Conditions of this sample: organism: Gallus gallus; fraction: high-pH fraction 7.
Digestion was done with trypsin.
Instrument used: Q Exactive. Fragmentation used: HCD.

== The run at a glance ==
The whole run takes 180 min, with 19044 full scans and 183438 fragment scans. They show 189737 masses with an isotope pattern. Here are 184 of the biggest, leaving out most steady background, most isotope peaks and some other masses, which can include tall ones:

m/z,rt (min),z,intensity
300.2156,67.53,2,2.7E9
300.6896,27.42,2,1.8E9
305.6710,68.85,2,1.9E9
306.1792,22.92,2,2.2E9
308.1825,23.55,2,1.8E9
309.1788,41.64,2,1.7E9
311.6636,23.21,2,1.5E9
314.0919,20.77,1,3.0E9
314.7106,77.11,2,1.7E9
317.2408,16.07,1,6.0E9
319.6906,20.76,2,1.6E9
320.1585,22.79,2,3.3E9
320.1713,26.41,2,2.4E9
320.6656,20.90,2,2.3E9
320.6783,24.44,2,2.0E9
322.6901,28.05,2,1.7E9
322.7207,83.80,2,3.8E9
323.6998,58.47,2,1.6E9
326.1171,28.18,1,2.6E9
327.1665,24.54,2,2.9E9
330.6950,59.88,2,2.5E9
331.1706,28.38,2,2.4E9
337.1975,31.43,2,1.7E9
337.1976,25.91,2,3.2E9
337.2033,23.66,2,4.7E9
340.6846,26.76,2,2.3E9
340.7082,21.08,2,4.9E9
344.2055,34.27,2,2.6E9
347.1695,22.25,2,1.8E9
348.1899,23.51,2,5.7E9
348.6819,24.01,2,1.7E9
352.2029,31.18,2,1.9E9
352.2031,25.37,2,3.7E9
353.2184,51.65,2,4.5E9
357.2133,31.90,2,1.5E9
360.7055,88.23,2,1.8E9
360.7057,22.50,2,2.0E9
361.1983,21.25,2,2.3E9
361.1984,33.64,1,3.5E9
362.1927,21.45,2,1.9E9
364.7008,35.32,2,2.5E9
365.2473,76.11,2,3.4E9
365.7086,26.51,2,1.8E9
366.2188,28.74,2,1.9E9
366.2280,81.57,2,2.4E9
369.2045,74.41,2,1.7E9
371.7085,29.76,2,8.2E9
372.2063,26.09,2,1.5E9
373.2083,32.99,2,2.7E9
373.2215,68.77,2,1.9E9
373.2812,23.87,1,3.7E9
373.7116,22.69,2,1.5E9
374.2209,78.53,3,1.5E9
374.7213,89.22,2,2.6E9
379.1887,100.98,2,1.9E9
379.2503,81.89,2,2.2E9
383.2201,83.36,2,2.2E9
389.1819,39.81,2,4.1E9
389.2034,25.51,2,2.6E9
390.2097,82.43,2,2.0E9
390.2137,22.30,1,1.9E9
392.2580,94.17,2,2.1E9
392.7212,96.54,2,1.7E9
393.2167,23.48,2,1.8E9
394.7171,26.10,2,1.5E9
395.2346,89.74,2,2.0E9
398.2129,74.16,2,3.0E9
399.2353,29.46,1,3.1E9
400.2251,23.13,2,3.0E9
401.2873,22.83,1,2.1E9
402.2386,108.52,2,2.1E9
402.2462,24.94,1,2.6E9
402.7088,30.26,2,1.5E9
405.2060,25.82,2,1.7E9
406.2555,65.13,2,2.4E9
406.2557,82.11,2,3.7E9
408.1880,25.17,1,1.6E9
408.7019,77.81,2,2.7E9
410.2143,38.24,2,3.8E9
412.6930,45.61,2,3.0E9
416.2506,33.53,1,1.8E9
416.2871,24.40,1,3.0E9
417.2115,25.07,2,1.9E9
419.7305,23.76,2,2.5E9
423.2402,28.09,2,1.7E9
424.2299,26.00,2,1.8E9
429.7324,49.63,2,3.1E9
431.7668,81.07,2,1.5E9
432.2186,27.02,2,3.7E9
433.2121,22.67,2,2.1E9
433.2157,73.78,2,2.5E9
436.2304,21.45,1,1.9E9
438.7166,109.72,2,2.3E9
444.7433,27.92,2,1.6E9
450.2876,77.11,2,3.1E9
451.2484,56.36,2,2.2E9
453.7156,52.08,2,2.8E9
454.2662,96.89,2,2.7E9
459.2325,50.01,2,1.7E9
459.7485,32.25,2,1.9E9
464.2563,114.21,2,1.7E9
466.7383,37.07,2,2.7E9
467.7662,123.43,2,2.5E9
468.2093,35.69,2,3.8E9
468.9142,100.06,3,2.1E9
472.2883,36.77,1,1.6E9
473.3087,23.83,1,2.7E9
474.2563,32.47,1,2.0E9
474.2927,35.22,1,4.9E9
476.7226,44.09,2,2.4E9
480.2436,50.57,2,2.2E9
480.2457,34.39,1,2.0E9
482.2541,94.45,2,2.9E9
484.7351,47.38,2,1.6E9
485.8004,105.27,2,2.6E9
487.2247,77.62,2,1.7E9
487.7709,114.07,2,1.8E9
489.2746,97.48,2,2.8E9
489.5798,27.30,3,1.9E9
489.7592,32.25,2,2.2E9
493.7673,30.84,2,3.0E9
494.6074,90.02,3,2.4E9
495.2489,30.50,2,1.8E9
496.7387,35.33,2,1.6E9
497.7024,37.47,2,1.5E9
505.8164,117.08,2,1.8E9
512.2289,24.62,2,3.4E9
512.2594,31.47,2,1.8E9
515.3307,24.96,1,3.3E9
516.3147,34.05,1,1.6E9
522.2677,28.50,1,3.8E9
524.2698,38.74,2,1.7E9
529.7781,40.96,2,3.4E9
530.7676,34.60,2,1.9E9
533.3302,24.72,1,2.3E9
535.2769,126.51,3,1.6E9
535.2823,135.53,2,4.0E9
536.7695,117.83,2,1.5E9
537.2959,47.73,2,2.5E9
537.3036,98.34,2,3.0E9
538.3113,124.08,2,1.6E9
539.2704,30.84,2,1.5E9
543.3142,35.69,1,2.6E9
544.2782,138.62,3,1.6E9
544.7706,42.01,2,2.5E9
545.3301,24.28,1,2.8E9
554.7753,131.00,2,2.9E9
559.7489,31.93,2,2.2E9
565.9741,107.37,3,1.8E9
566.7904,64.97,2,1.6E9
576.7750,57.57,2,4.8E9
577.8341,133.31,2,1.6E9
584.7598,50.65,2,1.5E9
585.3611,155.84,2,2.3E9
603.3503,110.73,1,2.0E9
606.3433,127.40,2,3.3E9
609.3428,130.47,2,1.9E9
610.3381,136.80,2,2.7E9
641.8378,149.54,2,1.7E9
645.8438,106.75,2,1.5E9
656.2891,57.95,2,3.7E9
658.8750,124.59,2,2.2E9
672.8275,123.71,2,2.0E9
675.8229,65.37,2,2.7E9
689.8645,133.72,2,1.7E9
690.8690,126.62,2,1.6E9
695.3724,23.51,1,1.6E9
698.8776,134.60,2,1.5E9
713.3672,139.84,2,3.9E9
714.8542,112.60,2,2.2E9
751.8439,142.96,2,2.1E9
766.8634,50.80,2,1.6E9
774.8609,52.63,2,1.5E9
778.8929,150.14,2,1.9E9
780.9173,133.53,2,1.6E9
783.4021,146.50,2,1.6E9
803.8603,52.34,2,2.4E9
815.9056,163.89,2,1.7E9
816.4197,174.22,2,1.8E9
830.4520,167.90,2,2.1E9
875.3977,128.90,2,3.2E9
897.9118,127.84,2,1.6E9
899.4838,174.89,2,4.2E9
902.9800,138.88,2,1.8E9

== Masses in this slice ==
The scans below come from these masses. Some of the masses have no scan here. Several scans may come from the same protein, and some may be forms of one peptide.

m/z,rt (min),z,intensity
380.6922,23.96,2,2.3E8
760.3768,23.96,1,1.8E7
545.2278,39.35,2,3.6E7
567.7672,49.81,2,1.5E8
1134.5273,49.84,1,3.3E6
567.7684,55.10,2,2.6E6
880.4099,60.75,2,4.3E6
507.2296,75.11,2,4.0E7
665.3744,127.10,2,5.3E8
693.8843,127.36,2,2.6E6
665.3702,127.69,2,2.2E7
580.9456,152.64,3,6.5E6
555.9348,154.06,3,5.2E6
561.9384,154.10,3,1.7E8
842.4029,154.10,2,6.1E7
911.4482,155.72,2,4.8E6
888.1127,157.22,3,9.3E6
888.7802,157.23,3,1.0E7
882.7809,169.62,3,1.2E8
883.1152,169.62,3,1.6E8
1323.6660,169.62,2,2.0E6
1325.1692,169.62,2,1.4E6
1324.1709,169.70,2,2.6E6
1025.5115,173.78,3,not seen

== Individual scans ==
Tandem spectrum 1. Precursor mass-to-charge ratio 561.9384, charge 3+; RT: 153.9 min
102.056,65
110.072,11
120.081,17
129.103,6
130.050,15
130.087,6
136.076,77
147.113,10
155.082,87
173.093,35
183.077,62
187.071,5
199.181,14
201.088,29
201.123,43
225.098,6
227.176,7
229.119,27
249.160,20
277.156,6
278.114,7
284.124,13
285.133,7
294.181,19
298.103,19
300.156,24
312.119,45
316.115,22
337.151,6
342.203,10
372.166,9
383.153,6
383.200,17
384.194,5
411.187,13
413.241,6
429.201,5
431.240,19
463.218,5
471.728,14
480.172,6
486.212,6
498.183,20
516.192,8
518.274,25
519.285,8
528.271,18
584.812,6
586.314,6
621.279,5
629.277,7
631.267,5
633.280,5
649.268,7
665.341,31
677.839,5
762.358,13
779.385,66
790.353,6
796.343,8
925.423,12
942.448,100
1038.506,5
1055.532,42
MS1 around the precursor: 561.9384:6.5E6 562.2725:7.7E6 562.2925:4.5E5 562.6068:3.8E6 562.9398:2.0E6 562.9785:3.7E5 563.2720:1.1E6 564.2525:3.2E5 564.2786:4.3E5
Annotation:
- 147.113: y1
- 294.181: y2
- 431.240: y3
- 518.274: y4
- 665.341: y5
- 779.385: y6
- 942.448: y7
- 471.728: y7²⁺
- 1055.532: y8
- 528.271: y8²⁺
- 584.812: y9²⁺
- 677.839: y11²⁺
- 201.088: b2
- 516.192: b5
- 629.277: b6
- 129.103: y1-H2O
- 130.087: y1-NH3
- 277.156: y2-NH3
- 762.358: y6-NH3
- 925.423: y7-NH3
- 463.218: y7-NH3²⁺
- 1038.506: y8-NH3
- 183.077: b2-H2O
- 312.119: b3-H2O
- 383.153: b4-H2O
- 498.183: b5-H2O
- 102.056: a1
- 173.093: a2
- 187.071: AD internal
- 199.181: IL-CO internal
- 201.123: DI-CO internal
- 225.098: SH internal
- 227.176: IL internal
- 229.119: DI internal
- 278.114: YN internal
- 285.133: HF internal
- 298.103: EAD-H2O internal
- 300.156: ADI internal
- 316.115: EAD internal
- 342.203: DIL internal
- 372.166: FSH internal
- 413.241: ADIL internal
- 429.201: EADI internal
- 486.212: NFSH internal
- 110.072: Imm-H
- 120.081: Imm-F
- 136.076: Imm-Y
Plausible peptides:
1. EAEADILYNFSHFK (99%)

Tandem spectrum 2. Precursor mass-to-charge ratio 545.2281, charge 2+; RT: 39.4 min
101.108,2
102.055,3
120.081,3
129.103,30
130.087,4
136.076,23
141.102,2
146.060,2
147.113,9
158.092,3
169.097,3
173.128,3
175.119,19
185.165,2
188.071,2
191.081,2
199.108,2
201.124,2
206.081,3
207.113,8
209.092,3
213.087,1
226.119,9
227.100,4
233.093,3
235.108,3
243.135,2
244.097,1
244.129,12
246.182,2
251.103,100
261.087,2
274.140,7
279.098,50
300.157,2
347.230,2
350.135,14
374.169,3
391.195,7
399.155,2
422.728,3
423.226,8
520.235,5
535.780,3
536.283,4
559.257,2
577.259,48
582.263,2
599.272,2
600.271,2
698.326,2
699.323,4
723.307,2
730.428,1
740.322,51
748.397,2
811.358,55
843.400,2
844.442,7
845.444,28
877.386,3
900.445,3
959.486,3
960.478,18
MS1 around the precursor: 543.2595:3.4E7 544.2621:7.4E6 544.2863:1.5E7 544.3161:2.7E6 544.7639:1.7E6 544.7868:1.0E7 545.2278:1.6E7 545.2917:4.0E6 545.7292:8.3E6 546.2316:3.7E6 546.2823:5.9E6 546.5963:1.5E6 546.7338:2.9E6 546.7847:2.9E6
Annotation:
- 175.119: y1
- 391.195: y3
- 520.235: y4
- 577.259: y5
- 740.322: y6
- 811.358: y7
- 279.098: b2
- 350.135: b3
- 158.092: y1-NH3
- 374.169: y3-NH3
- 261.087: b2-H2O
- 251.103: a2
- 207.113: YA-CO internal
- 235.108: YA internal
- 102.055: Imm-E
- 136.076: Imm-Y
Plausible peptides:
1. DYAYGETDR (95%)

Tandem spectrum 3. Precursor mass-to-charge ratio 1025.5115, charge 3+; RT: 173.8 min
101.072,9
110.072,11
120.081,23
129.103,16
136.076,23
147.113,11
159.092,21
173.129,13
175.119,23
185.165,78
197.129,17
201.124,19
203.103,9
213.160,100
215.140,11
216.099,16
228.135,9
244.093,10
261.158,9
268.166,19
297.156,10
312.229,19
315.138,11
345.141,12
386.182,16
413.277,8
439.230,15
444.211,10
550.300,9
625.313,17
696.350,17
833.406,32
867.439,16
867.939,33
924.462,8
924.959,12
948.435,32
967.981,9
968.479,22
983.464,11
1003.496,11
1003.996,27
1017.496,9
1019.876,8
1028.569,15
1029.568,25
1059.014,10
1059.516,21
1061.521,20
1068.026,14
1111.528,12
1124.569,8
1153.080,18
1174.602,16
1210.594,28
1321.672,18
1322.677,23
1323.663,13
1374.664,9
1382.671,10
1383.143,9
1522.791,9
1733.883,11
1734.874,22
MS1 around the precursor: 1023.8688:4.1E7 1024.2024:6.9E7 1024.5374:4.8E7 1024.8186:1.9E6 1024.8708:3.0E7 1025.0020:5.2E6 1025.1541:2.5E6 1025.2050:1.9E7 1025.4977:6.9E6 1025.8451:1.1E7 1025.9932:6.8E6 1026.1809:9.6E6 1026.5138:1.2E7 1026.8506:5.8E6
Annotation:
- 175.119: y1
- 439.230: y3
- 625.313: y4
- 696.350: y5
- 833.406: y6
- 948.435: y7
- 1061.521: y8
- 1174.602: y9
- 1321.672: y10
- 1733.883: y14
- 867.439: y14²⁺
- 924.462: y15²⁺
- 967.981: y16²⁺
- 1003.496: y17²⁺
- 1068.026: y18²⁺
- 1124.569: y19²⁺
- 1153.080: y20²⁺
- 213.160: b2
- 312.229: b3
- 413.277: b4
- 1059.014: y18-H2O²⁺
- 1059.516: y18-NH3²⁺
- 1210.594: b12-NH3
- 1323.663: b13-H2O
- 185.165: a2
- 173.129: VT-CO internal
- 201.124: VT internal
- 216.099: TN internal
- 244.093: NE internal
- 345.141: TNE internal
- 444.211: VTNE internal
- 110.072: Imm-H
- 120.081: Imm-F
- 136.076: Imm-Y
- 159.092: Imm-W
- 867.939: y14²⁺ M+1
- 924.959: y15²⁺ M+1
- 1322.677: y10 M+1
- 1734.874: y14 M+1
Plausible peptides:
1. VIVTNENGLQ[+0.9840]ASNPDSIFLIDHAWTYR (75%)
2. VIVTNEN[+0.9840]GLQASNPDSIFLIDHAWTYR (10%)
3. VIVTNENGLQASN[+0.9840]PDSIFLIDHAWTYR (10%)
These differ only in where the modification sits.

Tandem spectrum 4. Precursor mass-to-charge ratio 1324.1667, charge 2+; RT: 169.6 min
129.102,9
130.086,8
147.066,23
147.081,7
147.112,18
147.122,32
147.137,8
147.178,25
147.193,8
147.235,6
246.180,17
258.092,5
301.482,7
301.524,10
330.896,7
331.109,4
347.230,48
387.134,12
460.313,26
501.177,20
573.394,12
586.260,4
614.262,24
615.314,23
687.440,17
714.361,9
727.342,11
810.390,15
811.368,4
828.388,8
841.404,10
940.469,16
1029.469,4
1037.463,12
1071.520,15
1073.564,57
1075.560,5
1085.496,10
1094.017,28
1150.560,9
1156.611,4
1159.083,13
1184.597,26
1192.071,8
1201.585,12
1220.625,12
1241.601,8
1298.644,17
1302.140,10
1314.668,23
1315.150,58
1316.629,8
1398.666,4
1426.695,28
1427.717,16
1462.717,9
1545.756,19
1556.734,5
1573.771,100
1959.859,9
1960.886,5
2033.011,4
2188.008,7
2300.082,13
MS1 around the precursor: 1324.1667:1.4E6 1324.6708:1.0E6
Annotation:
- 147.112: y1
- 246.180: y2
- 347.230: y3
- 460.313: y4
- 573.394: y5
- 687.440: y6
- 1073.564: y9
- 1220.625: y10
- 1462.717: y12
- 1159.083: y19²⁺
- 615.314: b5
- 841.404: b7
- 940.469: b8
- 1071.520: b9
- 1184.597: b10
- 1298.644: b11
- 1426.695: b12
- 1573.771: b13
- 1959.859: b16
- 1037.463: b17²⁺
- 1094.017: b18²⁺
- 2300.082: b19
- 1150.560: b19²⁺
- 129.102: y1-H2O
- 130.086: y1-NH3
- 1556.734: b13-NH3
- 1085.496: b18-NH3²⁺
- 1192.071: b20-H2O²⁺
- 1241.601: b21-H2O²⁺
- 1314.668: p-H2O²⁺
- 1315.150: p-NH3²⁺
- 258.092: PC[+57.0215] internal
- 387.134: PC[+57.0215]E internal
- 501.177: PC[+57.0215]EN internal
- 614.262: PC[+57.0215]ENL internal
- 727.342: PC[+57.0215]ENLL internal
Plausible peptides:
1. LSEERPEVMLNQFPC[+57.0215]ENLLTVK at M+1 (99%)

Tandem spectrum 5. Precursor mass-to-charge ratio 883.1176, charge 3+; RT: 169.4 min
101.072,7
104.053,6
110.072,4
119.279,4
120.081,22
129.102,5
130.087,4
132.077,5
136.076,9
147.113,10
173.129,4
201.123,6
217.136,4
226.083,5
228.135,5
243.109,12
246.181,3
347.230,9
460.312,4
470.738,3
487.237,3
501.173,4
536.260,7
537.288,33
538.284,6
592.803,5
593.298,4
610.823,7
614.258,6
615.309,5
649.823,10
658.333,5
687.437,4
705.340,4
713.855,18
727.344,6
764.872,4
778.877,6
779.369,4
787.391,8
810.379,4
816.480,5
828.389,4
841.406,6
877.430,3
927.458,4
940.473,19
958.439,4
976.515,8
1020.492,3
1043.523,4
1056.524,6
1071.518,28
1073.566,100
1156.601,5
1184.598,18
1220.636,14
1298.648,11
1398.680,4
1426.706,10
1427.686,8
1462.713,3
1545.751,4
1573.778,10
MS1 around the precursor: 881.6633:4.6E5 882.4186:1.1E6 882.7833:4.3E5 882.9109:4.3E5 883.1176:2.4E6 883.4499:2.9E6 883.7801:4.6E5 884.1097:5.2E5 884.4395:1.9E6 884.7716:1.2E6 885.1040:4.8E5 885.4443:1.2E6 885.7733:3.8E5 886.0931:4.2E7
Annotation:
- 147.113: y1
- 246.181: y2
- 347.230: y3
- 460.312: y4
- 687.437: y6
- 816.480: y7
- 976.515: y8
- 1073.566: y9
- 537.288: y9²⁺
- 1220.636: y10
- 610.823: y10²⁺
- 201.123: b2
- 615.309: b5
- 841.406: b7
- 940.473: b8
- 470.738: b8²⁺
- 1071.518: b9
- 536.260: b9²⁺
- 1184.598: b10
- 592.803: b10²⁺
- 1298.648: b11
- 649.823: b11²⁺
- 1426.706: b12
- 713.855: b12²⁺
- 1573.778: b13
- 787.391: b13²⁺
- 129.102: y1-H2O
- 130.087: y1-NH3
- 705.340: b12-NH3²⁺
- 778.877: b13-NH3²⁺
- 173.129: a2
- 1043.523: a9
- 1156.601: a10
- 228.135: LN internal
- 243.109: NQ internal
- 487.237: MLNQ internal
- 501.173: PC[+57.0215]EN internal
- 614.258: PC[+57.0215]ENL internal
- 727.344: PC[+57.0215]ENLL internal
- 101.072: Imm-Q
- 104.053: Imm-M
- 120.081: Imm-F
Plausible peptides:
1. LSEERPEVMLNQFPC[+57.0215]ENLLTVK at M+1 (99%)

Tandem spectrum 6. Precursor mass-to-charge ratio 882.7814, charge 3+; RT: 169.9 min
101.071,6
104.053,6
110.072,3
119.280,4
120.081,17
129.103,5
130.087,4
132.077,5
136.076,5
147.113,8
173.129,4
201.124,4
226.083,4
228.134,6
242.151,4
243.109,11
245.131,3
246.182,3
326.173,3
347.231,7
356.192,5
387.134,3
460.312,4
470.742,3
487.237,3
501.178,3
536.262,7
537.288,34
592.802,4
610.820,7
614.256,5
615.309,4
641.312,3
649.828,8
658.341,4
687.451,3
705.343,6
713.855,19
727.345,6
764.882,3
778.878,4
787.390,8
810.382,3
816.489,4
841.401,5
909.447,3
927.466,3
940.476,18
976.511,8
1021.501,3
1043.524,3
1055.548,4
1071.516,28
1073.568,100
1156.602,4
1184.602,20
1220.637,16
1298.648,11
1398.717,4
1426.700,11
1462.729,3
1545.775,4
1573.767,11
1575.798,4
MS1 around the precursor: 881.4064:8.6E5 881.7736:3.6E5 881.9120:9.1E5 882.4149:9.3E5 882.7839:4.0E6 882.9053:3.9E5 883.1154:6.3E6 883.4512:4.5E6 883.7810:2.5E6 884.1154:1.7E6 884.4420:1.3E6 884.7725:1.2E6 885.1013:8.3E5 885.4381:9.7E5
Annotation:
- 147.113: y1
- 246.182: y2
- 347.231: y3
- 460.312: y4
- 687.451: y6
- 816.489: y7
- 976.511: y8
- 1073.568: y9
- 537.288: y9²⁺
- 1220.637: y10
- 610.820: y10²⁺
- 1462.729: y12
- 1575.798: y13
- 201.124: b2
- 615.309: b5
- 841.401: b7
- 940.476: b8
- 470.742: b8²⁺
- 1071.516: b9
- 536.262: b9²⁺
- 1184.602: b10
- 592.802: b10²⁺
- 1298.648: b11
- 649.828: b11²⁺
- 1426.700: b12
- 713.855: b12²⁺
- 1573.767: b13
- 787.390: b13²⁺
- 129.103: y1-H2O
- 130.087: y1-NH3
- 1055.548: y9-H2O
- 641.312: b11-NH3²⁺
- 705.343: b12-NH3²⁺
- 778.878: b13-NH3²⁺
- 173.129: a2
- 1043.524: a9
- 1156.602: a10
- 1398.717: a12
- 1545.775: a13
- 228.134: LN internal
- 243.109: NQ internal
- 245.131: ML internal
- 326.173: PEV internal
- 356.192: LNQ internal
- 387.134: PC[+57.0215]E internal
- 487.237: MLNQ internal
- 501.178: PC[+57.0215]EN internal
- 727.345: PC[+57.0215]ENLL internal
- 101.071: Imm-Q
- 104.053: Imm-M
- 120.081: Imm-F
Plausible peptides:
1. LSEERPEVMLNQFPC[+57.0215]ENLLTVK (99%)

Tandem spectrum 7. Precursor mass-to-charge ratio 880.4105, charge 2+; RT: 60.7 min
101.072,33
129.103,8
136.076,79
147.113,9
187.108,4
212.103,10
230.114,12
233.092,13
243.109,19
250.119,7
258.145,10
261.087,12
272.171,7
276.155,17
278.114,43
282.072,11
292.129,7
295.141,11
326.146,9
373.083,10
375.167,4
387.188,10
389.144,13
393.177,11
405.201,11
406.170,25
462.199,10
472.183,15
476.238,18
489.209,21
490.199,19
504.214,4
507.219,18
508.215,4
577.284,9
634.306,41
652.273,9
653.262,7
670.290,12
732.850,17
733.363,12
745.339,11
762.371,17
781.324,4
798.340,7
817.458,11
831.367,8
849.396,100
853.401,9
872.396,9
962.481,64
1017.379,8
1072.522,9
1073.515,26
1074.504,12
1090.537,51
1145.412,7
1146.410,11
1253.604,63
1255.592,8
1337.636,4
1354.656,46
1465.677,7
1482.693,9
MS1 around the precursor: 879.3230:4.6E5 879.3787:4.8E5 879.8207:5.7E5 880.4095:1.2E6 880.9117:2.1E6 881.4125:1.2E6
Annotation:
- 147.113: y1
- 276.155: y2
- 405.201: y3
- 476.238: y4
- 577.284: y5
- 634.306: y6
- 762.371: y7
- 849.396: y8
- 962.481: y9
- 1090.537: y10
- 1253.604: y11
- 1354.656: y12
- 1482.693: y13
- 278.114: b2
- 406.170: b3
- 507.219: b4
- 670.290: b5
- 798.340: b6
- 129.103: y1-H2O
- 258.145: y2-H2O
- 387.188: y3-H2O
- 745.339: y7-NH3
- 1072.522: y10-H2O
- 1073.515: y10-NH3
- 1465.677: y13-NH3
- 732.850: y13-H2O²⁺
- 261.087: b2-NH3
- 389.144: b3-NH3
- 489.209: b4-H2O
- 490.199: b4-NH3
- 652.273: b5-H2O
- 653.262: b5-NH3
- 781.324: b6-NH3
- 1337.636: b12-H2O
- 250.119: a2
- 212.103: QT-H2O internal
- 230.114: QT internal
- 243.109: NQ internal
- 292.129: YQ internal
- 375.167: QTY-H2O internal
- 393.177: QTY internal
- 101.072: Imm-Q
- 136.076: Imm-Y
Plausible peptides:
1. YNQTYQLSQGTAEEK (99%)

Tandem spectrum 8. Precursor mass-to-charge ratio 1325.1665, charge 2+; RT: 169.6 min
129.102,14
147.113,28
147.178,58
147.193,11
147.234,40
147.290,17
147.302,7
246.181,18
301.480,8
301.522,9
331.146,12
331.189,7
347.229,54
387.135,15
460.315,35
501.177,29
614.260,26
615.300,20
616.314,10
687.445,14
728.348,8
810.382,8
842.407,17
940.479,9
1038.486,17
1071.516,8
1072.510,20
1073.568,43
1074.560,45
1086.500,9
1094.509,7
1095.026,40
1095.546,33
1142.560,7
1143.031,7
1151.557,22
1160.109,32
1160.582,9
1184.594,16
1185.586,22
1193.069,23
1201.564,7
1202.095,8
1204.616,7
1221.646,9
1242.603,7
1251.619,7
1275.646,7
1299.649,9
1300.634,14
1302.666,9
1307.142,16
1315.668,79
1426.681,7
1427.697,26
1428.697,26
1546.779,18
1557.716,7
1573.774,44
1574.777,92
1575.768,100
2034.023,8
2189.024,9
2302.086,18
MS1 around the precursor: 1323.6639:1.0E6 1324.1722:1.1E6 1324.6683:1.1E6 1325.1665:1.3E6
Annotation:
- 147.113: y1
- 246.181: y2
- 347.229: y3
- 460.315: y4
- 687.445: y6
- 1073.568: y9
- 615.300: b5
- 940.479: b8
- 1071.516: b9
- 1184.594: b10
- 1299.649: b11
- 1427.697: b12
- 1574.777: b13
- 1094.509: b18²⁺
- 1201.564: b20²⁺
- 129.102: y1-H2O
- 1557.716: b13-NH3
- 1193.069: b20-NH3²⁺
- 1242.603: b21-NH3²⁺
- 1315.668: p-NH3²⁺
- 387.135: PC[+57.0215]E internal
- 501.177: PC[+57.0215]EN internal
- 614.260: PC[+57.0215]ENL internal
- 1072.510: b9 M+1
- 1428.697: b12 M+1
- 1575.768: b13 M+1
Plausible peptides:
1. LSEERPEVMLN[+0.9840]QFPC[+57.0215]ENLLTVK at M+2 (85%)

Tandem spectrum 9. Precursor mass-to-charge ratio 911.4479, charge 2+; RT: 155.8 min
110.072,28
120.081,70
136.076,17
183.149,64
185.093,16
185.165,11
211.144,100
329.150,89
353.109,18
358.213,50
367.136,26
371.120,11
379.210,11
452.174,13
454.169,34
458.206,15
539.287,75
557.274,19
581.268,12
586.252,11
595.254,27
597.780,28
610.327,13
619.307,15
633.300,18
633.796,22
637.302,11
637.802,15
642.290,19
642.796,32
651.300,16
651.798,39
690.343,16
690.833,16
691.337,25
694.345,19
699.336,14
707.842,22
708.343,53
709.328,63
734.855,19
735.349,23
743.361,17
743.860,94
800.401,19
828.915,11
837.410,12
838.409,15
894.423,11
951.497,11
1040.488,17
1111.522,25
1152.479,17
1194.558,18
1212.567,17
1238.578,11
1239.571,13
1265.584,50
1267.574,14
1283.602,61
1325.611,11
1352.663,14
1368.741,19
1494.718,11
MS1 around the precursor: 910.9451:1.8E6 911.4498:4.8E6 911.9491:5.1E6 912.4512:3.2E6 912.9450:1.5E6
Annotation:
- 329.150: y2
- 539.287: y4
- 610.327: y5
- 379.210: b3
- 581.268: b5
- 709.328: b6
- 1040.488: b9
- 1111.522: b10
- 1212.567: b11
- 1283.602: b12
- 690.833: b13²⁺
- 1194.558: b11-H2O
- 597.780: b11-H2O²⁺
- 1265.584: b12-H2O
- 633.300: b12-H2O²⁺
- 633.796: b12-NH3²⁺
- 358.213: PLF internal
- 110.072: Imm-H
- 120.081: Imm-F
- 136.076: Imm-Y
- 691.337: b13²⁺ M+1
Plausible peptides:
1. IQHSDQPSFATAPLFY (99%)

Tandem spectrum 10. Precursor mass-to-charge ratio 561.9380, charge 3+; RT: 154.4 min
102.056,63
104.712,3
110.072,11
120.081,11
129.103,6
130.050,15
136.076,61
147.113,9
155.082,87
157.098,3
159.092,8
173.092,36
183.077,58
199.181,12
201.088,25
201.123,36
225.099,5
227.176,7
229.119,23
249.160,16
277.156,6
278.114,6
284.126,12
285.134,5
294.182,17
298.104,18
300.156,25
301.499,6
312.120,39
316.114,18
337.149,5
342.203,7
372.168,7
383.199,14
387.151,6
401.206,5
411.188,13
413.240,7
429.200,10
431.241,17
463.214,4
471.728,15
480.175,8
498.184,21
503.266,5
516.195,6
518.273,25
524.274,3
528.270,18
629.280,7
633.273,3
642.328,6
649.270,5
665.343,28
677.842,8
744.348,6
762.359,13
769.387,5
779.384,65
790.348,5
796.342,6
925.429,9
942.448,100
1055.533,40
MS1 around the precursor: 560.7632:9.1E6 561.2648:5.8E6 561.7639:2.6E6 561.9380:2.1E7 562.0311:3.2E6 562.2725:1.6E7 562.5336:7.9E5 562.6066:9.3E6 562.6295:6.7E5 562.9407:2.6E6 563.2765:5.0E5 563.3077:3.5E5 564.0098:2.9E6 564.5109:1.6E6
Same precursor as scan 1. Shared peaks include that scan's y4, y5, y6, y7, y7²⁺, y8, y8²⁺ and y11²⁺.
Annotation:
- 147.113: y1
- 294.182: y2
- 431.241: y3
- 518.273: y4
- 665.343: y5
- 779.384: y6
- 942.448: y7
- 471.728: y7²⁺
- 1055.533: y8
- 528.270: y8²⁺
- 642.328: y10²⁺
- 677.842: y11²⁺
- 201.088: b2
- 516.195: b5
- 629.280: b6
- 129.103: y1-H2O
- 277.156: y2-NH3
- 762.359: y6-NH3
- 925.429: y7-NH3
- 463.214: y7-NH3²⁺
- 183.077: b2-H2O
- 312.120: b3-H2O
- 498.184: b5-H2O
- 102.056: a1
- 173.092: a2
- 199.181: IL-CO internal
- 201.123: DI-CO internal
- 225.099: SH internal
- 227.176: IL internal
- 229.119: DI internal
- 278.114: YN internal
- 285.134: HF internal
- 298.104: EAD-H2O internal
- 300.156: ADI internal
- 316.114: EAD internal
- 342.203: DIL internal
- 372.168: FSH internal
- 387.151: AEAD internal
- 413.240: ADIL internal
- 429.200: EADI internal
- 110.072: Imm-H
- 120.081: Imm-F
- 136.076: Imm-Y
Plausible peptides:
1. EAEADILYNFSHFK (99%)

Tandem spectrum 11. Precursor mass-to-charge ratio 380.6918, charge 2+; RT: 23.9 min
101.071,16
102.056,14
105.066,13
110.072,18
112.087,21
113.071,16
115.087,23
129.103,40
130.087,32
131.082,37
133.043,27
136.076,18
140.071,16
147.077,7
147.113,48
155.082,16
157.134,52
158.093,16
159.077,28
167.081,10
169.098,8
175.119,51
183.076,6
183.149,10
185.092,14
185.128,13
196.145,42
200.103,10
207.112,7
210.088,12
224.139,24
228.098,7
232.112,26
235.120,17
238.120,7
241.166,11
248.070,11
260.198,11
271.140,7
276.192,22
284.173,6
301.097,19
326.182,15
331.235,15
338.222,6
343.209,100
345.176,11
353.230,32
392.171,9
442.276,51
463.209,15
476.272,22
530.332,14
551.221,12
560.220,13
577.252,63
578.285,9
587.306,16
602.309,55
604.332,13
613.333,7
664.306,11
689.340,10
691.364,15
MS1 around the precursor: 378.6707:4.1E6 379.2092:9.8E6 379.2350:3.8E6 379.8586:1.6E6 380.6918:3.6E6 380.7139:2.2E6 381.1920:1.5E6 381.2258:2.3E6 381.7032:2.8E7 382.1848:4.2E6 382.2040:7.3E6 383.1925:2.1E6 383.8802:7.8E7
Annotation:
- 175.119: y1
- 343.209: y3
- 442.276: y4
- 602.309: y5
- 689.340: y6
- 345.176: y6²⁺
- 159.077: b2
- 158.093: y1-NH3
- 326.182: y3-NH3
- 301.097: b3-H2O
- 131.082: a2
- 112.087: Imm-R-NH3
- 133.043: Imm-C(cam)
Plausible peptides:
1. ASC[+57.0215]VPAR (98%)

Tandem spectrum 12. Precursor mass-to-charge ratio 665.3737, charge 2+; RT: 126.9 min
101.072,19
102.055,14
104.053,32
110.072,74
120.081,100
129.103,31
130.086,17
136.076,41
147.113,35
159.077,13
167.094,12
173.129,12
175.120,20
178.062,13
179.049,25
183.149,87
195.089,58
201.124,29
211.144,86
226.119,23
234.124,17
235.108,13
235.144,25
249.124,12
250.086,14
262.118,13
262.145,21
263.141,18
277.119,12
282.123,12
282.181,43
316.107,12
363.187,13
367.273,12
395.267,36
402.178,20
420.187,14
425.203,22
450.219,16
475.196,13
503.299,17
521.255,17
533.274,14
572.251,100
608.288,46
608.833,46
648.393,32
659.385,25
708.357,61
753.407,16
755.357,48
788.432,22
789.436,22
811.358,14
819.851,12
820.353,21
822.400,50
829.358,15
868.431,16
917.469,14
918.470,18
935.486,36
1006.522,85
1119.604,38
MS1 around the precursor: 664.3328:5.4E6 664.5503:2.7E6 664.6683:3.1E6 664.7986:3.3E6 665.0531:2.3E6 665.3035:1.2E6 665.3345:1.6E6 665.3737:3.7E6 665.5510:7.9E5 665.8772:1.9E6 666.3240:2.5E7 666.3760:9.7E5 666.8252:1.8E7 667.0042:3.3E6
Annotation:
- 147.113: y1
- 425.203: y3
- 708.357: y6
- 822.400: y7
- 935.486: y8
- 1006.522: y9
- 1119.604: y10
- 608.833: y11²⁺
- 211.144: b2
- 395.267: b4
- 129.103: y1-H2O
- 130.086: y1-NH3
- 917.469: y8-H2O
- 183.149: a2
- 367.273: a4
- 282.181: PIA internal
- 136.076: Imm-Y
Plausible peptides:
1. LPIAINPSVYDK (99%)
Probably co-isolated: GHSGAVMELHYNTDGSMLFSASTDK [z=4] - b2 195.089, b3 282.123, y3 363.187, y4 450.219, y5 521.255, y6 608.288, y7 755.357

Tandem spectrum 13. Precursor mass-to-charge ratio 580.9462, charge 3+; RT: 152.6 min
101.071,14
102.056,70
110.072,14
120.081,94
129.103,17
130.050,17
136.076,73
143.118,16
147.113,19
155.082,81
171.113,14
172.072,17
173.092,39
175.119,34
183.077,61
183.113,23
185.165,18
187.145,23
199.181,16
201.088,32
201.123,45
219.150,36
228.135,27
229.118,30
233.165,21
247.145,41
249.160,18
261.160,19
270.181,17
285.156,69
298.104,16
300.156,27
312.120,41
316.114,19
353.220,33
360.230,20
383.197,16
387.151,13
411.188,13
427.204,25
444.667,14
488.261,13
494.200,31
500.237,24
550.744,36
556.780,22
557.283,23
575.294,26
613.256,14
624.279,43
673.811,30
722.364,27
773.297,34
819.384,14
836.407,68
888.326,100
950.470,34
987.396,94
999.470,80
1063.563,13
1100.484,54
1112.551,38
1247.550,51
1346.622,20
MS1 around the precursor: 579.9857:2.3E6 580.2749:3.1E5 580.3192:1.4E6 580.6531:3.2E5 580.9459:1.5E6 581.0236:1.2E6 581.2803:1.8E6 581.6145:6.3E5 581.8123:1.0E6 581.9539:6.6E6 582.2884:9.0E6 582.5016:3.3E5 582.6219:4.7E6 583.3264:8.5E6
Compared with scan 1, the neutral mass is about 57.02 Da heavier. Shared peaks include that scan's b2 and y1. Shifted by that mass: that scan's y3 to 488.261, y4 to 575.294, y5 to 722.364, y6 to 836.407, y7 to 999.470.
Annotation:
- 147.113: y1
- 488.261: y3
- 575.294: y4
- 722.364: y5
- 836.407: y6
- 999.470: y7
- 500.237: y7²⁺
- 1112.551: y8
- 556.780: y8²⁺
- 201.088: b2
- 129.103: y1-H2O
- 557.283: y4-H2O
- 819.384: y6-NH3
- 183.077: b2-H2O
- 312.120: b3-H2O
- 102.056: a1
- 173.092: a2
- 298.104: EAD-H2O internal
- 300.156: ADI internal
- 316.114: EAD internal
- 387.151: AEAD internal
- 110.072: Imm-H
- 120.081: Imm-F
- 136.076: Imm-Y
Plausible peptides:
1. EAEADILYNFSH[+57.0215]FK (70%)

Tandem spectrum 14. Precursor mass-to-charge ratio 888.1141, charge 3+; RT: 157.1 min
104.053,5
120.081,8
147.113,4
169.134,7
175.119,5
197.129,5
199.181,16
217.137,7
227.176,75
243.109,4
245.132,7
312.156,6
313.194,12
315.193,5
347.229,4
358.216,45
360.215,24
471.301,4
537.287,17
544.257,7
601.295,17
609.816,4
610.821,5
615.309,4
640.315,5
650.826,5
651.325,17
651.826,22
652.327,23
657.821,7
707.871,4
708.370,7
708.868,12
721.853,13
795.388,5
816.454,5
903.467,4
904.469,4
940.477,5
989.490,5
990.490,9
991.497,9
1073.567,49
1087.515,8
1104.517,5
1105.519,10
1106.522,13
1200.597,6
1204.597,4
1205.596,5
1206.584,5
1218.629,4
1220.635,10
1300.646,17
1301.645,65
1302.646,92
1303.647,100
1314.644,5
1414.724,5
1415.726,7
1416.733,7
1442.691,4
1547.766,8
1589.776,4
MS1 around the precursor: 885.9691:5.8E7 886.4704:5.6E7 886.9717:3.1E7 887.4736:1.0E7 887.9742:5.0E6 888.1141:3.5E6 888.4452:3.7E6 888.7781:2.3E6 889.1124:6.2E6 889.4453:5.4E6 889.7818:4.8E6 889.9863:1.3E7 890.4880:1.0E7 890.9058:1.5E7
Against scan 6, this peptide measures about 16.00 Da heavier. Recurring here: that scan's b5, b8, y1, y3, y9, y9²⁺, y10 and y10²⁺. Shifted by that mass, divided by the ion's charge: that scan's b9 to 1087.515, b9²⁺ to 544.257, b10 to 1200.597, b11 to 1314.644, b11²⁺ to 657.821.
Annotation:
- 147.113: y1
- 347.229: y3
- 1073.567: y9
- 537.287: y9²⁺
- 1220.635: y10
- 610.821: y10²⁺
- 615.309: b5
- 940.477: b8
- 1087.515: b9
- 544.257: b9²⁺
- 1200.597: b10
- 1314.644: b11
- 657.821: b11²⁺
- 1442.691: b12
- 721.853: b12²⁺
- 1589.776: b13
- 795.388: b13²⁺
- 312.156: b3-H2O
- 104.053: Imm-M
- 120.081: Imm-F
Plausible peptides:
1. LSEERPEVM[+15.9949]LNQFPC[+57.0215]ENLLTVK (90%)

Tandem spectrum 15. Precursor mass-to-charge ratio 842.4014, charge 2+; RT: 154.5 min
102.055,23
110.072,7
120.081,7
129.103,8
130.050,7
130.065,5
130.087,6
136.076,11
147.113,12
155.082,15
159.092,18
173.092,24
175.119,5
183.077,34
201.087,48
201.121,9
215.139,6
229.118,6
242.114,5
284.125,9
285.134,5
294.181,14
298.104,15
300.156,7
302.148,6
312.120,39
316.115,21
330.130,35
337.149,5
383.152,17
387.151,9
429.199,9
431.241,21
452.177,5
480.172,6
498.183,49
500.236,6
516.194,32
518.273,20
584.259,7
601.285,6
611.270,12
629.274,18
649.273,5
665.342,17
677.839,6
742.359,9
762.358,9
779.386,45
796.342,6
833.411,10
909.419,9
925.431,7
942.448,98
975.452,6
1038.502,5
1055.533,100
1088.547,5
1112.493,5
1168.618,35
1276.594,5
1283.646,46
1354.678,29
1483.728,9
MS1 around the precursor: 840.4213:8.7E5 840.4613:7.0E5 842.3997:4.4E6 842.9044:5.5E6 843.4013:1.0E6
Same neutral mass as scan 10, at another charge and at about the same time. The peaks in common include that scan's y2, y3, y4, y5, y6, y7, y8 and y11²⁺.
Annotation:
- 147.113: y1
- 294.181: y2
- 431.241: y3
- 518.273: y4
- 665.342: y5
- 779.386: y6
- 942.448: y7
- 1055.533: y8
- 1168.618: y9
- 1283.646: y10
- 1354.678: y11
- 677.839: y11²⁺
- 1483.728: y12
- 201.087: b2
- 330.130: b3
- 516.194: b5
- 629.274: b6
- 742.359: b7
- 129.103: y1-H2O
- 130.087: y1-NH3
- 762.358: y6-NH3
- 1038.502: y8-NH3
- 183.077: b2-H2O
- 312.120: b3-H2O
- 498.183: b5-H2O
- 611.270: b6-H2O
- 102.055: a1
- 173.092: a2
- 601.285: a6
- 229.118: DI internal
- 285.134: HF internal
- 298.104: EAD-H2O internal
- 300.156: ADI internal
- 316.115: EAD internal
- 387.151: AEAD internal
- 429.199: EADI internal
- 110.072: Imm-H
- 120.081: Imm-F
- 136.076: Imm-Y
Plausible peptides:
1. EAEADILYNFSHFK (99%)

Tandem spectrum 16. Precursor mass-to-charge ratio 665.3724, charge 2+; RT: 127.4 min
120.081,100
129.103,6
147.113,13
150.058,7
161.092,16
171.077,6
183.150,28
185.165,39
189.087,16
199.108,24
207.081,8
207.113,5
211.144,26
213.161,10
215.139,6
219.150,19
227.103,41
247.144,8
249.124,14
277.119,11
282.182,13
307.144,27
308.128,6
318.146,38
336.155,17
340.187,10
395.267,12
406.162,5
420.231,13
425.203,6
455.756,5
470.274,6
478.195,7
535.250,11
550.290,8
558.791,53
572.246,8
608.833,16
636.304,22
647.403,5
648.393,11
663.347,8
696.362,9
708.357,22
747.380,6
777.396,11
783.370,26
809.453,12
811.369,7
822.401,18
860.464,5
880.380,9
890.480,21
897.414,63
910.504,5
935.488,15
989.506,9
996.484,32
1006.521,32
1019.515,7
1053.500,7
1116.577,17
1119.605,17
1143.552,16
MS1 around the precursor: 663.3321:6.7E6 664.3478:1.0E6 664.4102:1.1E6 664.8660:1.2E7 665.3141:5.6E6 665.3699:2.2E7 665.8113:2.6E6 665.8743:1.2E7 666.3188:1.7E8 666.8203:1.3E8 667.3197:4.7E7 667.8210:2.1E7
The same precursor as scan 12. The peaks in common include that scan's y1, y3, y6, y7, y8, y9, y10 and y11²⁺.
Annotation:
- 147.113: y1
- 425.203: y3
- 708.357: y6
- 822.401: y7
- 935.488: y8
- 1006.521: y9
- 1119.605: y10
- 608.833: y11²⁺
- 211.144: b2
- 395.267: b4
- 129.103: y1-H2O
- 183.150: a2
Plausible peptides:
1. LPIAINPSVYDK (99%)
Probably co-isolated: TSFVNFTDIC[+57.0215]K [z=2] - b2 189.087, y2 307.144, b3 336.155, y3 420.231, y5 636.304, y6 783.370, y7 897.414, y8 996.484, y9 1143.552

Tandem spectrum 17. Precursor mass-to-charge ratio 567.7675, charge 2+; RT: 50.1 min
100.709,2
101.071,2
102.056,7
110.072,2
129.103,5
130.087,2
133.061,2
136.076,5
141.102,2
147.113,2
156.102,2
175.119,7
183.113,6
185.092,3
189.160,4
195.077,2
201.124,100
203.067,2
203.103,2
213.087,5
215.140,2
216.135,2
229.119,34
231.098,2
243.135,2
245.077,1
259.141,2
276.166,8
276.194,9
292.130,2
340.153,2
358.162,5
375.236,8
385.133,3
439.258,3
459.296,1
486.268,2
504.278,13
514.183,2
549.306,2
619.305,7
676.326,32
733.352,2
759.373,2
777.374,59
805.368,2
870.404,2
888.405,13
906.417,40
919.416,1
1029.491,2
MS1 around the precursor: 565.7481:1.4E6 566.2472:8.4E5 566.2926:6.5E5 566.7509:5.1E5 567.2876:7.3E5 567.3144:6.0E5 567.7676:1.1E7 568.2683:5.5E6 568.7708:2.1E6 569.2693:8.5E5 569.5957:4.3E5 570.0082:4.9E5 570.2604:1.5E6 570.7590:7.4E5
Annotation:
- 175.119: y1
- 276.166: y2
- 375.236: y3
- 504.278: y4
- 619.305: y5
- 676.326: y6
- 777.374: y7
- 906.417: y8
- 229.119: b2
- 358.162: b3
- 259.141: y2-NH3
- 486.268: y4-H2O
- 888.405: y8-H2O
- 340.153: b3-H2O
- 201.124: a2
- 203.103: ET-CO internal
- 213.087: ET-H2O internal
- 215.140: LE-CO internal
- 231.098: ET internal
- 243.135: LE internal
- 245.077: DE internal
- 102.056: Imm-E
Plausible peptides:
1. DLETGDEVTR (99%)

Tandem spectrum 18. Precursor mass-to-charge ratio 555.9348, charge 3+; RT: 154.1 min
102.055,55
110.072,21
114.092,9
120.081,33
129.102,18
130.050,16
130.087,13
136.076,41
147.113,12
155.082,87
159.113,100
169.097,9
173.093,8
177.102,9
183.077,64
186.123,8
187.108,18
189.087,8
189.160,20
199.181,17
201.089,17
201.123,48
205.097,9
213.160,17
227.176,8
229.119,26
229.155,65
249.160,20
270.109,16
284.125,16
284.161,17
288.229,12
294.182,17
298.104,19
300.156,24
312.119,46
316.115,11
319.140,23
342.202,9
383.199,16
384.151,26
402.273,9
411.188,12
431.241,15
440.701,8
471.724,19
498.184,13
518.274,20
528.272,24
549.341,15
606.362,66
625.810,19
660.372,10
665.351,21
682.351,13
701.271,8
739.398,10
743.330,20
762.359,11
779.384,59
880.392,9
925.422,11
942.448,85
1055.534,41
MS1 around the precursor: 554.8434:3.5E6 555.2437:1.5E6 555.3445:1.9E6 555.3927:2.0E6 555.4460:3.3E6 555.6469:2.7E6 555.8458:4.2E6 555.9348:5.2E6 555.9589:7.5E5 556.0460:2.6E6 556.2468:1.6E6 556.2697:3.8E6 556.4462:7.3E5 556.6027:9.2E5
Relative to scan 15, this peptide measures about 18.01 Da lighter. Recurring here: that scan's b2, y1, y2, y3, y4, y6, y7 and y8. Moved by the same mass: scan 15's b5 to 498.184.
Annotation:
- 147.113: y1
- 294.182: y2
- 431.241: y3
- 518.274: y4
- 779.384: y6
- 942.448: y7
- 471.724: y7²⁺
- 1055.534: y8
- 528.272: y8²⁺
- 201.089: b2
- 498.184: b5
- 129.102: y1-H2O
- 130.087: y1-NH3
- 762.359: y6-NH3
- 925.422: y7-NH3
- 183.077: b2-H2O
- 312.119: b3-H2O
- 102.055: a1
- 173.093: a2
- 199.181: IL-CO internal
- 227.176: IL internal
- 298.104: EAD[-18.0106] internal
- 411.188: EAD[-18.0106]I internal
- 110.072: Imm-H
- 120.081: Imm-F
- 136.076: Imm-Y
Plausible peptides:
1. EAEAD[-18.0106]ILYNFSHFK (80%)
2. EAE[-18.0106]ADILYNFSHFK (5%)
These differ only in where the modification sits.

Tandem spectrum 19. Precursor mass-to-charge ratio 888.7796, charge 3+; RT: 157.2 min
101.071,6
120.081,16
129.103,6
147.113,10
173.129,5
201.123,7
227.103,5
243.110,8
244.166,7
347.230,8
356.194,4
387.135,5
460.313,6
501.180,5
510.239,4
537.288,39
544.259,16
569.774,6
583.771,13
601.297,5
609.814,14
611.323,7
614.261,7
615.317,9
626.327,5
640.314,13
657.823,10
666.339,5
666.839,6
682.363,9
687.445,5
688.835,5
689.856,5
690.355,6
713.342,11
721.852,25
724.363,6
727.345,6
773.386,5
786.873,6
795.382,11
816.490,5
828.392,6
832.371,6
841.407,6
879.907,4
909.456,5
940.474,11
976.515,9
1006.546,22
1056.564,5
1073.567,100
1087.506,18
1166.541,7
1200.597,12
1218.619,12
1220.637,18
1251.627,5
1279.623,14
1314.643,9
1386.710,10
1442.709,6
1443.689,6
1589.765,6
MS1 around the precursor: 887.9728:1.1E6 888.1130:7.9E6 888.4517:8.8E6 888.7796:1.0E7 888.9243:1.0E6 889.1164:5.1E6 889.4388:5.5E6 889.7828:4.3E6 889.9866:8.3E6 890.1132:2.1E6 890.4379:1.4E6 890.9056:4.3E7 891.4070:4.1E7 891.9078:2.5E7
Annotation:
- 147.113: y1
- 347.230: y3
- 460.313: y4
- 687.445: y6
- 816.490: y7
- 976.515: y8
- 1073.567: y9
- 537.288: y9²⁺
- 1220.637: y10
- 201.123: b2
- 615.317: b5
- 841.407: b7
- 940.474: b8
- 1087.506: b9
- 544.259: b9²⁺
- 1200.597: b10
- 1314.643: b11
- 657.823: b11²⁺
- 1442.709: b12
- 721.852: b12²⁺
- 1589.765: b13
- 795.382: b13²⁺
- 129.103: y1-H2O
- 666.339: y11-NH3²⁺
- 713.342: b12-NH3²⁺
- 786.873: b13-NH3²⁺
- 173.129: a2
- 227.103: PE internal
- 243.110: NQ internal
- 356.194: LNQ internal
- 387.135: PC[+57.0215]E internal
- 501.180: PC[+57.0215]EN internal
- 614.261: PC[+57.0215]ENL internal
- 727.345: PC[+57.0215]ENLL internal
- 101.071: Imm-Q
- 120.081: Imm-F
- 666.839: y11-NH3²⁺ M+1
Plausible peptides:
1. LSEERPEVM[+15.9949]LNQFPC[+57.0215]ENLLTVK at M+2 (99%)

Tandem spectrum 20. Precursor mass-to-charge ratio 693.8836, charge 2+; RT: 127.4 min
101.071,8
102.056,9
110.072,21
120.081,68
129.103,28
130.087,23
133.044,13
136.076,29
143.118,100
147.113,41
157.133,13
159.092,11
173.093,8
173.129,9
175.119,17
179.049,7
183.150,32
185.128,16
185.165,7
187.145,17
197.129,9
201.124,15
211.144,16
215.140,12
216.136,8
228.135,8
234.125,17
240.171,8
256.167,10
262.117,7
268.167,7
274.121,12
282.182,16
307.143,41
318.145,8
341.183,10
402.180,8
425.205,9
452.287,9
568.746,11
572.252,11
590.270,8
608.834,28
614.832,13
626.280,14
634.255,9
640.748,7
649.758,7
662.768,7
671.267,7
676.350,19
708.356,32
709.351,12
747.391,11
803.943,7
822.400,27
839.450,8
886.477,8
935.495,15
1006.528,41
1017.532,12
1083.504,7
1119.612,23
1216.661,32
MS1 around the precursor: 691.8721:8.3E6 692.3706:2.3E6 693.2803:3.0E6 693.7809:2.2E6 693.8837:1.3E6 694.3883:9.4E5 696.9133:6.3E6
Compared with scan 12, the neutral mass is about 57.02 Da heavier. The peaks in common include that scan's y1, y3, y6, y7, y8, y9, y10 and y11²⁺. Moved by the same mass: scan 12's b2 to 268.167, b4 to 452.287.
Annotation:
- 147.113: y1
- 425.205: y3
- 708.356: y6
- 822.400: y7
- 935.495: y8
- 1006.528: y9
- 1119.612: y10
- 1216.661: y11
- 608.834: y11²⁺
- 268.167: b2
- 452.287: b4
- 129.103: y1-H2O
- 130.087: y1-NH3
- 143.118: a1
- 240.171: a2
- 282.182: PIA internal
- 136.076: Imm-Y
Plausible peptides:
1. [+57.0215]-LPIAINPSVYDK (85%)

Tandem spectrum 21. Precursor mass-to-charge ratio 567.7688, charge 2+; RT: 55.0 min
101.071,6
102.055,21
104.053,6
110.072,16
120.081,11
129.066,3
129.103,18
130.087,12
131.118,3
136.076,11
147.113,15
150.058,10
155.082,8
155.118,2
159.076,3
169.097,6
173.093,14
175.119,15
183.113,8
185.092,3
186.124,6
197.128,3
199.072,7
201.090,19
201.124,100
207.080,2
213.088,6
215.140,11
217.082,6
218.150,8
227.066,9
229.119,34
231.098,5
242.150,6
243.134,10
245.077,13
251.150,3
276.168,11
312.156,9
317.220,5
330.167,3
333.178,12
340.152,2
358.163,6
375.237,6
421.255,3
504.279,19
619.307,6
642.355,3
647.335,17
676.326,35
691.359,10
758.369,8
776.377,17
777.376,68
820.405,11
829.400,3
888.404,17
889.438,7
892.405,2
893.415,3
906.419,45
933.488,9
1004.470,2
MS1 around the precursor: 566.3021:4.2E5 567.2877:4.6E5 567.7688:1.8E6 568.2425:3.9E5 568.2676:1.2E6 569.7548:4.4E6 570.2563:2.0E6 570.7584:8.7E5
The same precursor as scan 17, but 5 min later. Shared peaks include that scan's y1, y2, y3, y4, y5, y6, y7 and y8.
Annotation:
- 175.119: y1
- 276.168: y2
- 375.237: y3
- 504.279: y4
- 619.307: y5
- 676.326: y6
- 777.376: y7
- 906.419: y8
- 229.119: b2
- 358.163: b3
- 888.404: y8-H2O
- 340.152: b3-H2O
- 201.124: a2
- 330.167: a3
- 159.076: TG internal
- 213.088: ET-H2O internal
- 215.140: LE-CO internal
- 217.082: DE-CO internal
- 227.066: DE-H2O internal
- 231.098: ET internal
- 243.134: LE internal
- 245.077: DE internal
- 102.055: Imm-E
Plausible peptides:
1. DLETGDEVTR (99%)

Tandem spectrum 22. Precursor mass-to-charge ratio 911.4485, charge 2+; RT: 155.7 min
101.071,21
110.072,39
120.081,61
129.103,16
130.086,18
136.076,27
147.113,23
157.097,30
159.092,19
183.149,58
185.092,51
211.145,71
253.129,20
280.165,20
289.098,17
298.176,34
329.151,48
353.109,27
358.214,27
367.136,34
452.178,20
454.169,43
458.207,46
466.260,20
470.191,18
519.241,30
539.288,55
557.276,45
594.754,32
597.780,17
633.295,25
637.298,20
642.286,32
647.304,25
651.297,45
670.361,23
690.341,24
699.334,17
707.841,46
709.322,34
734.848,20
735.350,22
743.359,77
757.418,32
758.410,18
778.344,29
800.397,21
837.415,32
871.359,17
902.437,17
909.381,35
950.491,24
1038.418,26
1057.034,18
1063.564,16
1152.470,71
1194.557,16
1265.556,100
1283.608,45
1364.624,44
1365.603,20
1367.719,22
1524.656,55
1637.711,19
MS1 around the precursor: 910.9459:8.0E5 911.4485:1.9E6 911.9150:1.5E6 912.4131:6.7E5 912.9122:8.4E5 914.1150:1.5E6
The same precursor as scan 9 and at about the same time. Recurring here: that scan's b6, b12, y2 and y4.
Annotation:
- 329.151: y2
- 539.288: y4
- 709.322: b6
- 1283.608: b12
- 1194.557: b11-H2O
- 597.780: b11-H2O²⁺
- 633.295: b12-H2O²⁺
- 902.437: p-H2O²⁺
- 101.071: Imm-Q
- 110.072: Imm-H
- 120.081: Imm-F
- 136.076: Imm-Y
Plausible peptides:
1. IQHSDQPSFATAPLFY (60%)

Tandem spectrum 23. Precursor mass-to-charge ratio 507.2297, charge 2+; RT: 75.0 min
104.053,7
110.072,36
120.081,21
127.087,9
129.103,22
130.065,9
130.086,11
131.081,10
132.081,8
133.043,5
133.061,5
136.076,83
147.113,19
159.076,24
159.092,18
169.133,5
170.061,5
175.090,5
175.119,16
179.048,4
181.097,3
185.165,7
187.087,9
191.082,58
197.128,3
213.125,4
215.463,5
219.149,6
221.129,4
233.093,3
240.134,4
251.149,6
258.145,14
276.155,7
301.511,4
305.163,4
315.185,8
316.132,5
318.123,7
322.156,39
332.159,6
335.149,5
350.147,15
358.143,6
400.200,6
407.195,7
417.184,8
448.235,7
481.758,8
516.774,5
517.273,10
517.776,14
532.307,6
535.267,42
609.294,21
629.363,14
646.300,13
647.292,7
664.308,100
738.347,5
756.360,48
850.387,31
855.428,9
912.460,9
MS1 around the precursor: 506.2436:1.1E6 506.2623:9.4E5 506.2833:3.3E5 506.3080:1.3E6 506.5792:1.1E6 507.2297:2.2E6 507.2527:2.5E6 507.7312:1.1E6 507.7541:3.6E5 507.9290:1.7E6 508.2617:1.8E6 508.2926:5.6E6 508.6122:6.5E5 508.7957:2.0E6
Annotation:
- 175.119: y1
- 335.149: y2
- 448.235: y3
- 535.267: y4
- 664.308: y5
- 850.387: y6
- 350.147: b2
- 318.123: y2-NH3
- 646.300: y5-H2O
- 417.184: y6-NH3²⁺
- 322.156: a2
- 133.043: Imm-C(cam)
- 136.076: Imm-Y
- 159.092: Imm-W
Plausible peptides:
1. YWESLC[+57.0215]R (98%)

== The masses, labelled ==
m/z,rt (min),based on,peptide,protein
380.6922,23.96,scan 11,ASC[+57.0215]VPAR,Tubulin--tyrosine ligase-like protein 12 SET-like domain-containing protein (Q5F3V1)
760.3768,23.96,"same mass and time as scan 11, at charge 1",ASC[+57.0215]VPAR,Tubulin--tyrosine ligase-like protein 12 SET-like domain-containing protein (Q5F3V1)
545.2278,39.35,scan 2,DYAYGETDR,Tubulin--tyrosine ligase-like protein 12 SET-like domain-containing protein (Q5F3V1)
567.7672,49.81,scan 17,DLETGDEVTR,Tubulin--tyrosine ligase-like protein 12 SET-like domain-containing protein (Q5F3V1)
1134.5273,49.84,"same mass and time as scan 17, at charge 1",DLETGDEVTR,Tubulin--tyrosine ligase-like protein 12 SET-like domain-containing protein (Q5F3V1)
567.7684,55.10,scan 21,DLETGDEVTR,Tubulin--tyrosine ligase-like protein 12 SET-like domain-containing protein (Q5F3V1)
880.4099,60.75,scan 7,YNQTYQLSQGTAEEK,Tubulin--tyrosine ligase-like protein 12 SET-like domain-containing protein (Q5F3V1)
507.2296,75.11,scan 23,YWESLC[+57.0215]R,Tubulin--tyrosine ligase-like protein 12 SET-like domain-containing protein (Q5F3V1)
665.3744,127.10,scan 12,LPIAINPSVYDK,Tubulin--tyrosine ligase-like protein 12 SET-like domain-containing protein (Q5F3V1)
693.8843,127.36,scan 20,[+57.0215]-LPIAINPSVYDK,Tubulin--tyrosine ligase-like protein 12 SET-like domain-containing protein (Q5F3V1)
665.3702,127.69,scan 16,LPIAINPSVYDK,Tubulin--tyrosine ligase-like protein 12 SET-like domain-containing protein (Q5F3V1)
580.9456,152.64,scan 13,EAEADILYNFSH[+57.0215]FK (uncertain),"Tubulin--tyrosine ligase-like protein 12 SET-like domain-containing protein (Q5F3V1), if the peptide is right"
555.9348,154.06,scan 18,EAEAD[-18.0106]ILYNFSHFK (site uncertain),Tubulin--tyrosine ligase-like protein 12 SET-like domain-containing protein (Q5F3V1)
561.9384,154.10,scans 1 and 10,EAEADILYNFSHFK,Tubulin--tyrosine ligase-like protein 12 SET-like domain-containing protein (Q5F3V1)
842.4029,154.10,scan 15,EAEADILYNFSHFK,Tubulin--tyrosine ligase-like protein 12 SET-like domain-containing protein (Q5F3V1)
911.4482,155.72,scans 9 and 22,IQHSDQPSFATAPLFY,Tubulin--tyrosine ligase-like protein 12 SET-like domain-containing protein (Q5F3V1)
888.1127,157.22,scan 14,LSEERPEVM[+15.9949]LNQFPC[+57.0215]ENLLTVK,Tubulin--tyrosine ligase-like protein 12 SET-like domain-containing protein (Q5F3V1)
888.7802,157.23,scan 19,LSEERPEVM[+15.9949]LNQFPC[+57.0215]ENLLTVK at M+2,Tubulin--tyrosine ligase-like protein 12 SET-like domain-containing protein (Q5F3V1)
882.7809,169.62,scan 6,LSEERPEVMLNQFPC[+57.0215]ENLLTVK,Tubulin--tyrosine ligase-like protein 12 SET-like domain-containing protein (Q5F3V1)
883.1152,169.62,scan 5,LSEERPEVMLNQFPC[+57.0215]ENLLTVK at M+1,Tubulin--tyrosine ligase-like protein 12 SET-like domain-containing protein (Q5F3V1)
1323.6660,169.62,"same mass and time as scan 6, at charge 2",LSEERPEVMLNQFPC[+57.0215]ENLLTVK,Tubulin--tyrosine ligase-like protein 12 SET-like domain-containing protein (Q5F3V1)
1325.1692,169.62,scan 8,LSEERPEVMLN[+0.9840]QFPC[+57.0215]ENLLTVK at M+2,Tubulin--tyrosine ligase-like protein 12 SET-like domain-containing protein (Q5F3V1)
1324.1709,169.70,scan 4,LSEERPEVMLNQFPC[+57.0215]ENLLTVK at M+1,Tubulin--tyrosine ligase-like protein 12 SET-like domain-containing protein (Q5F3V1)
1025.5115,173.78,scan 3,VIVTNENGLQ[+0.9840]ASNPDSIFLIDHAWTYR (site uncertain),Tubulin--tyrosine ligase-like protein 12 SET-like domain-containing protein (Q5F3V1)

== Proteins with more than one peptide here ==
- Scans 1, 2, 3, 4, 5, 6, 7, 8, 9, 10, 11, 12, 14, 15, 16, 17, 18, 19, 20, 21 and 23: 10 peptides of Tubulin--tyrosine ligase-like protein 12 SET-like domain-containing protein (RCJMB04_6f15, Q5F3V1). These scans cover residues 22-35, 84-110, 156-170, 184-199, 214-232, 273-284, 312-325 and 330-351 of its 627 residues. Scans 13 and 22 may belong here too.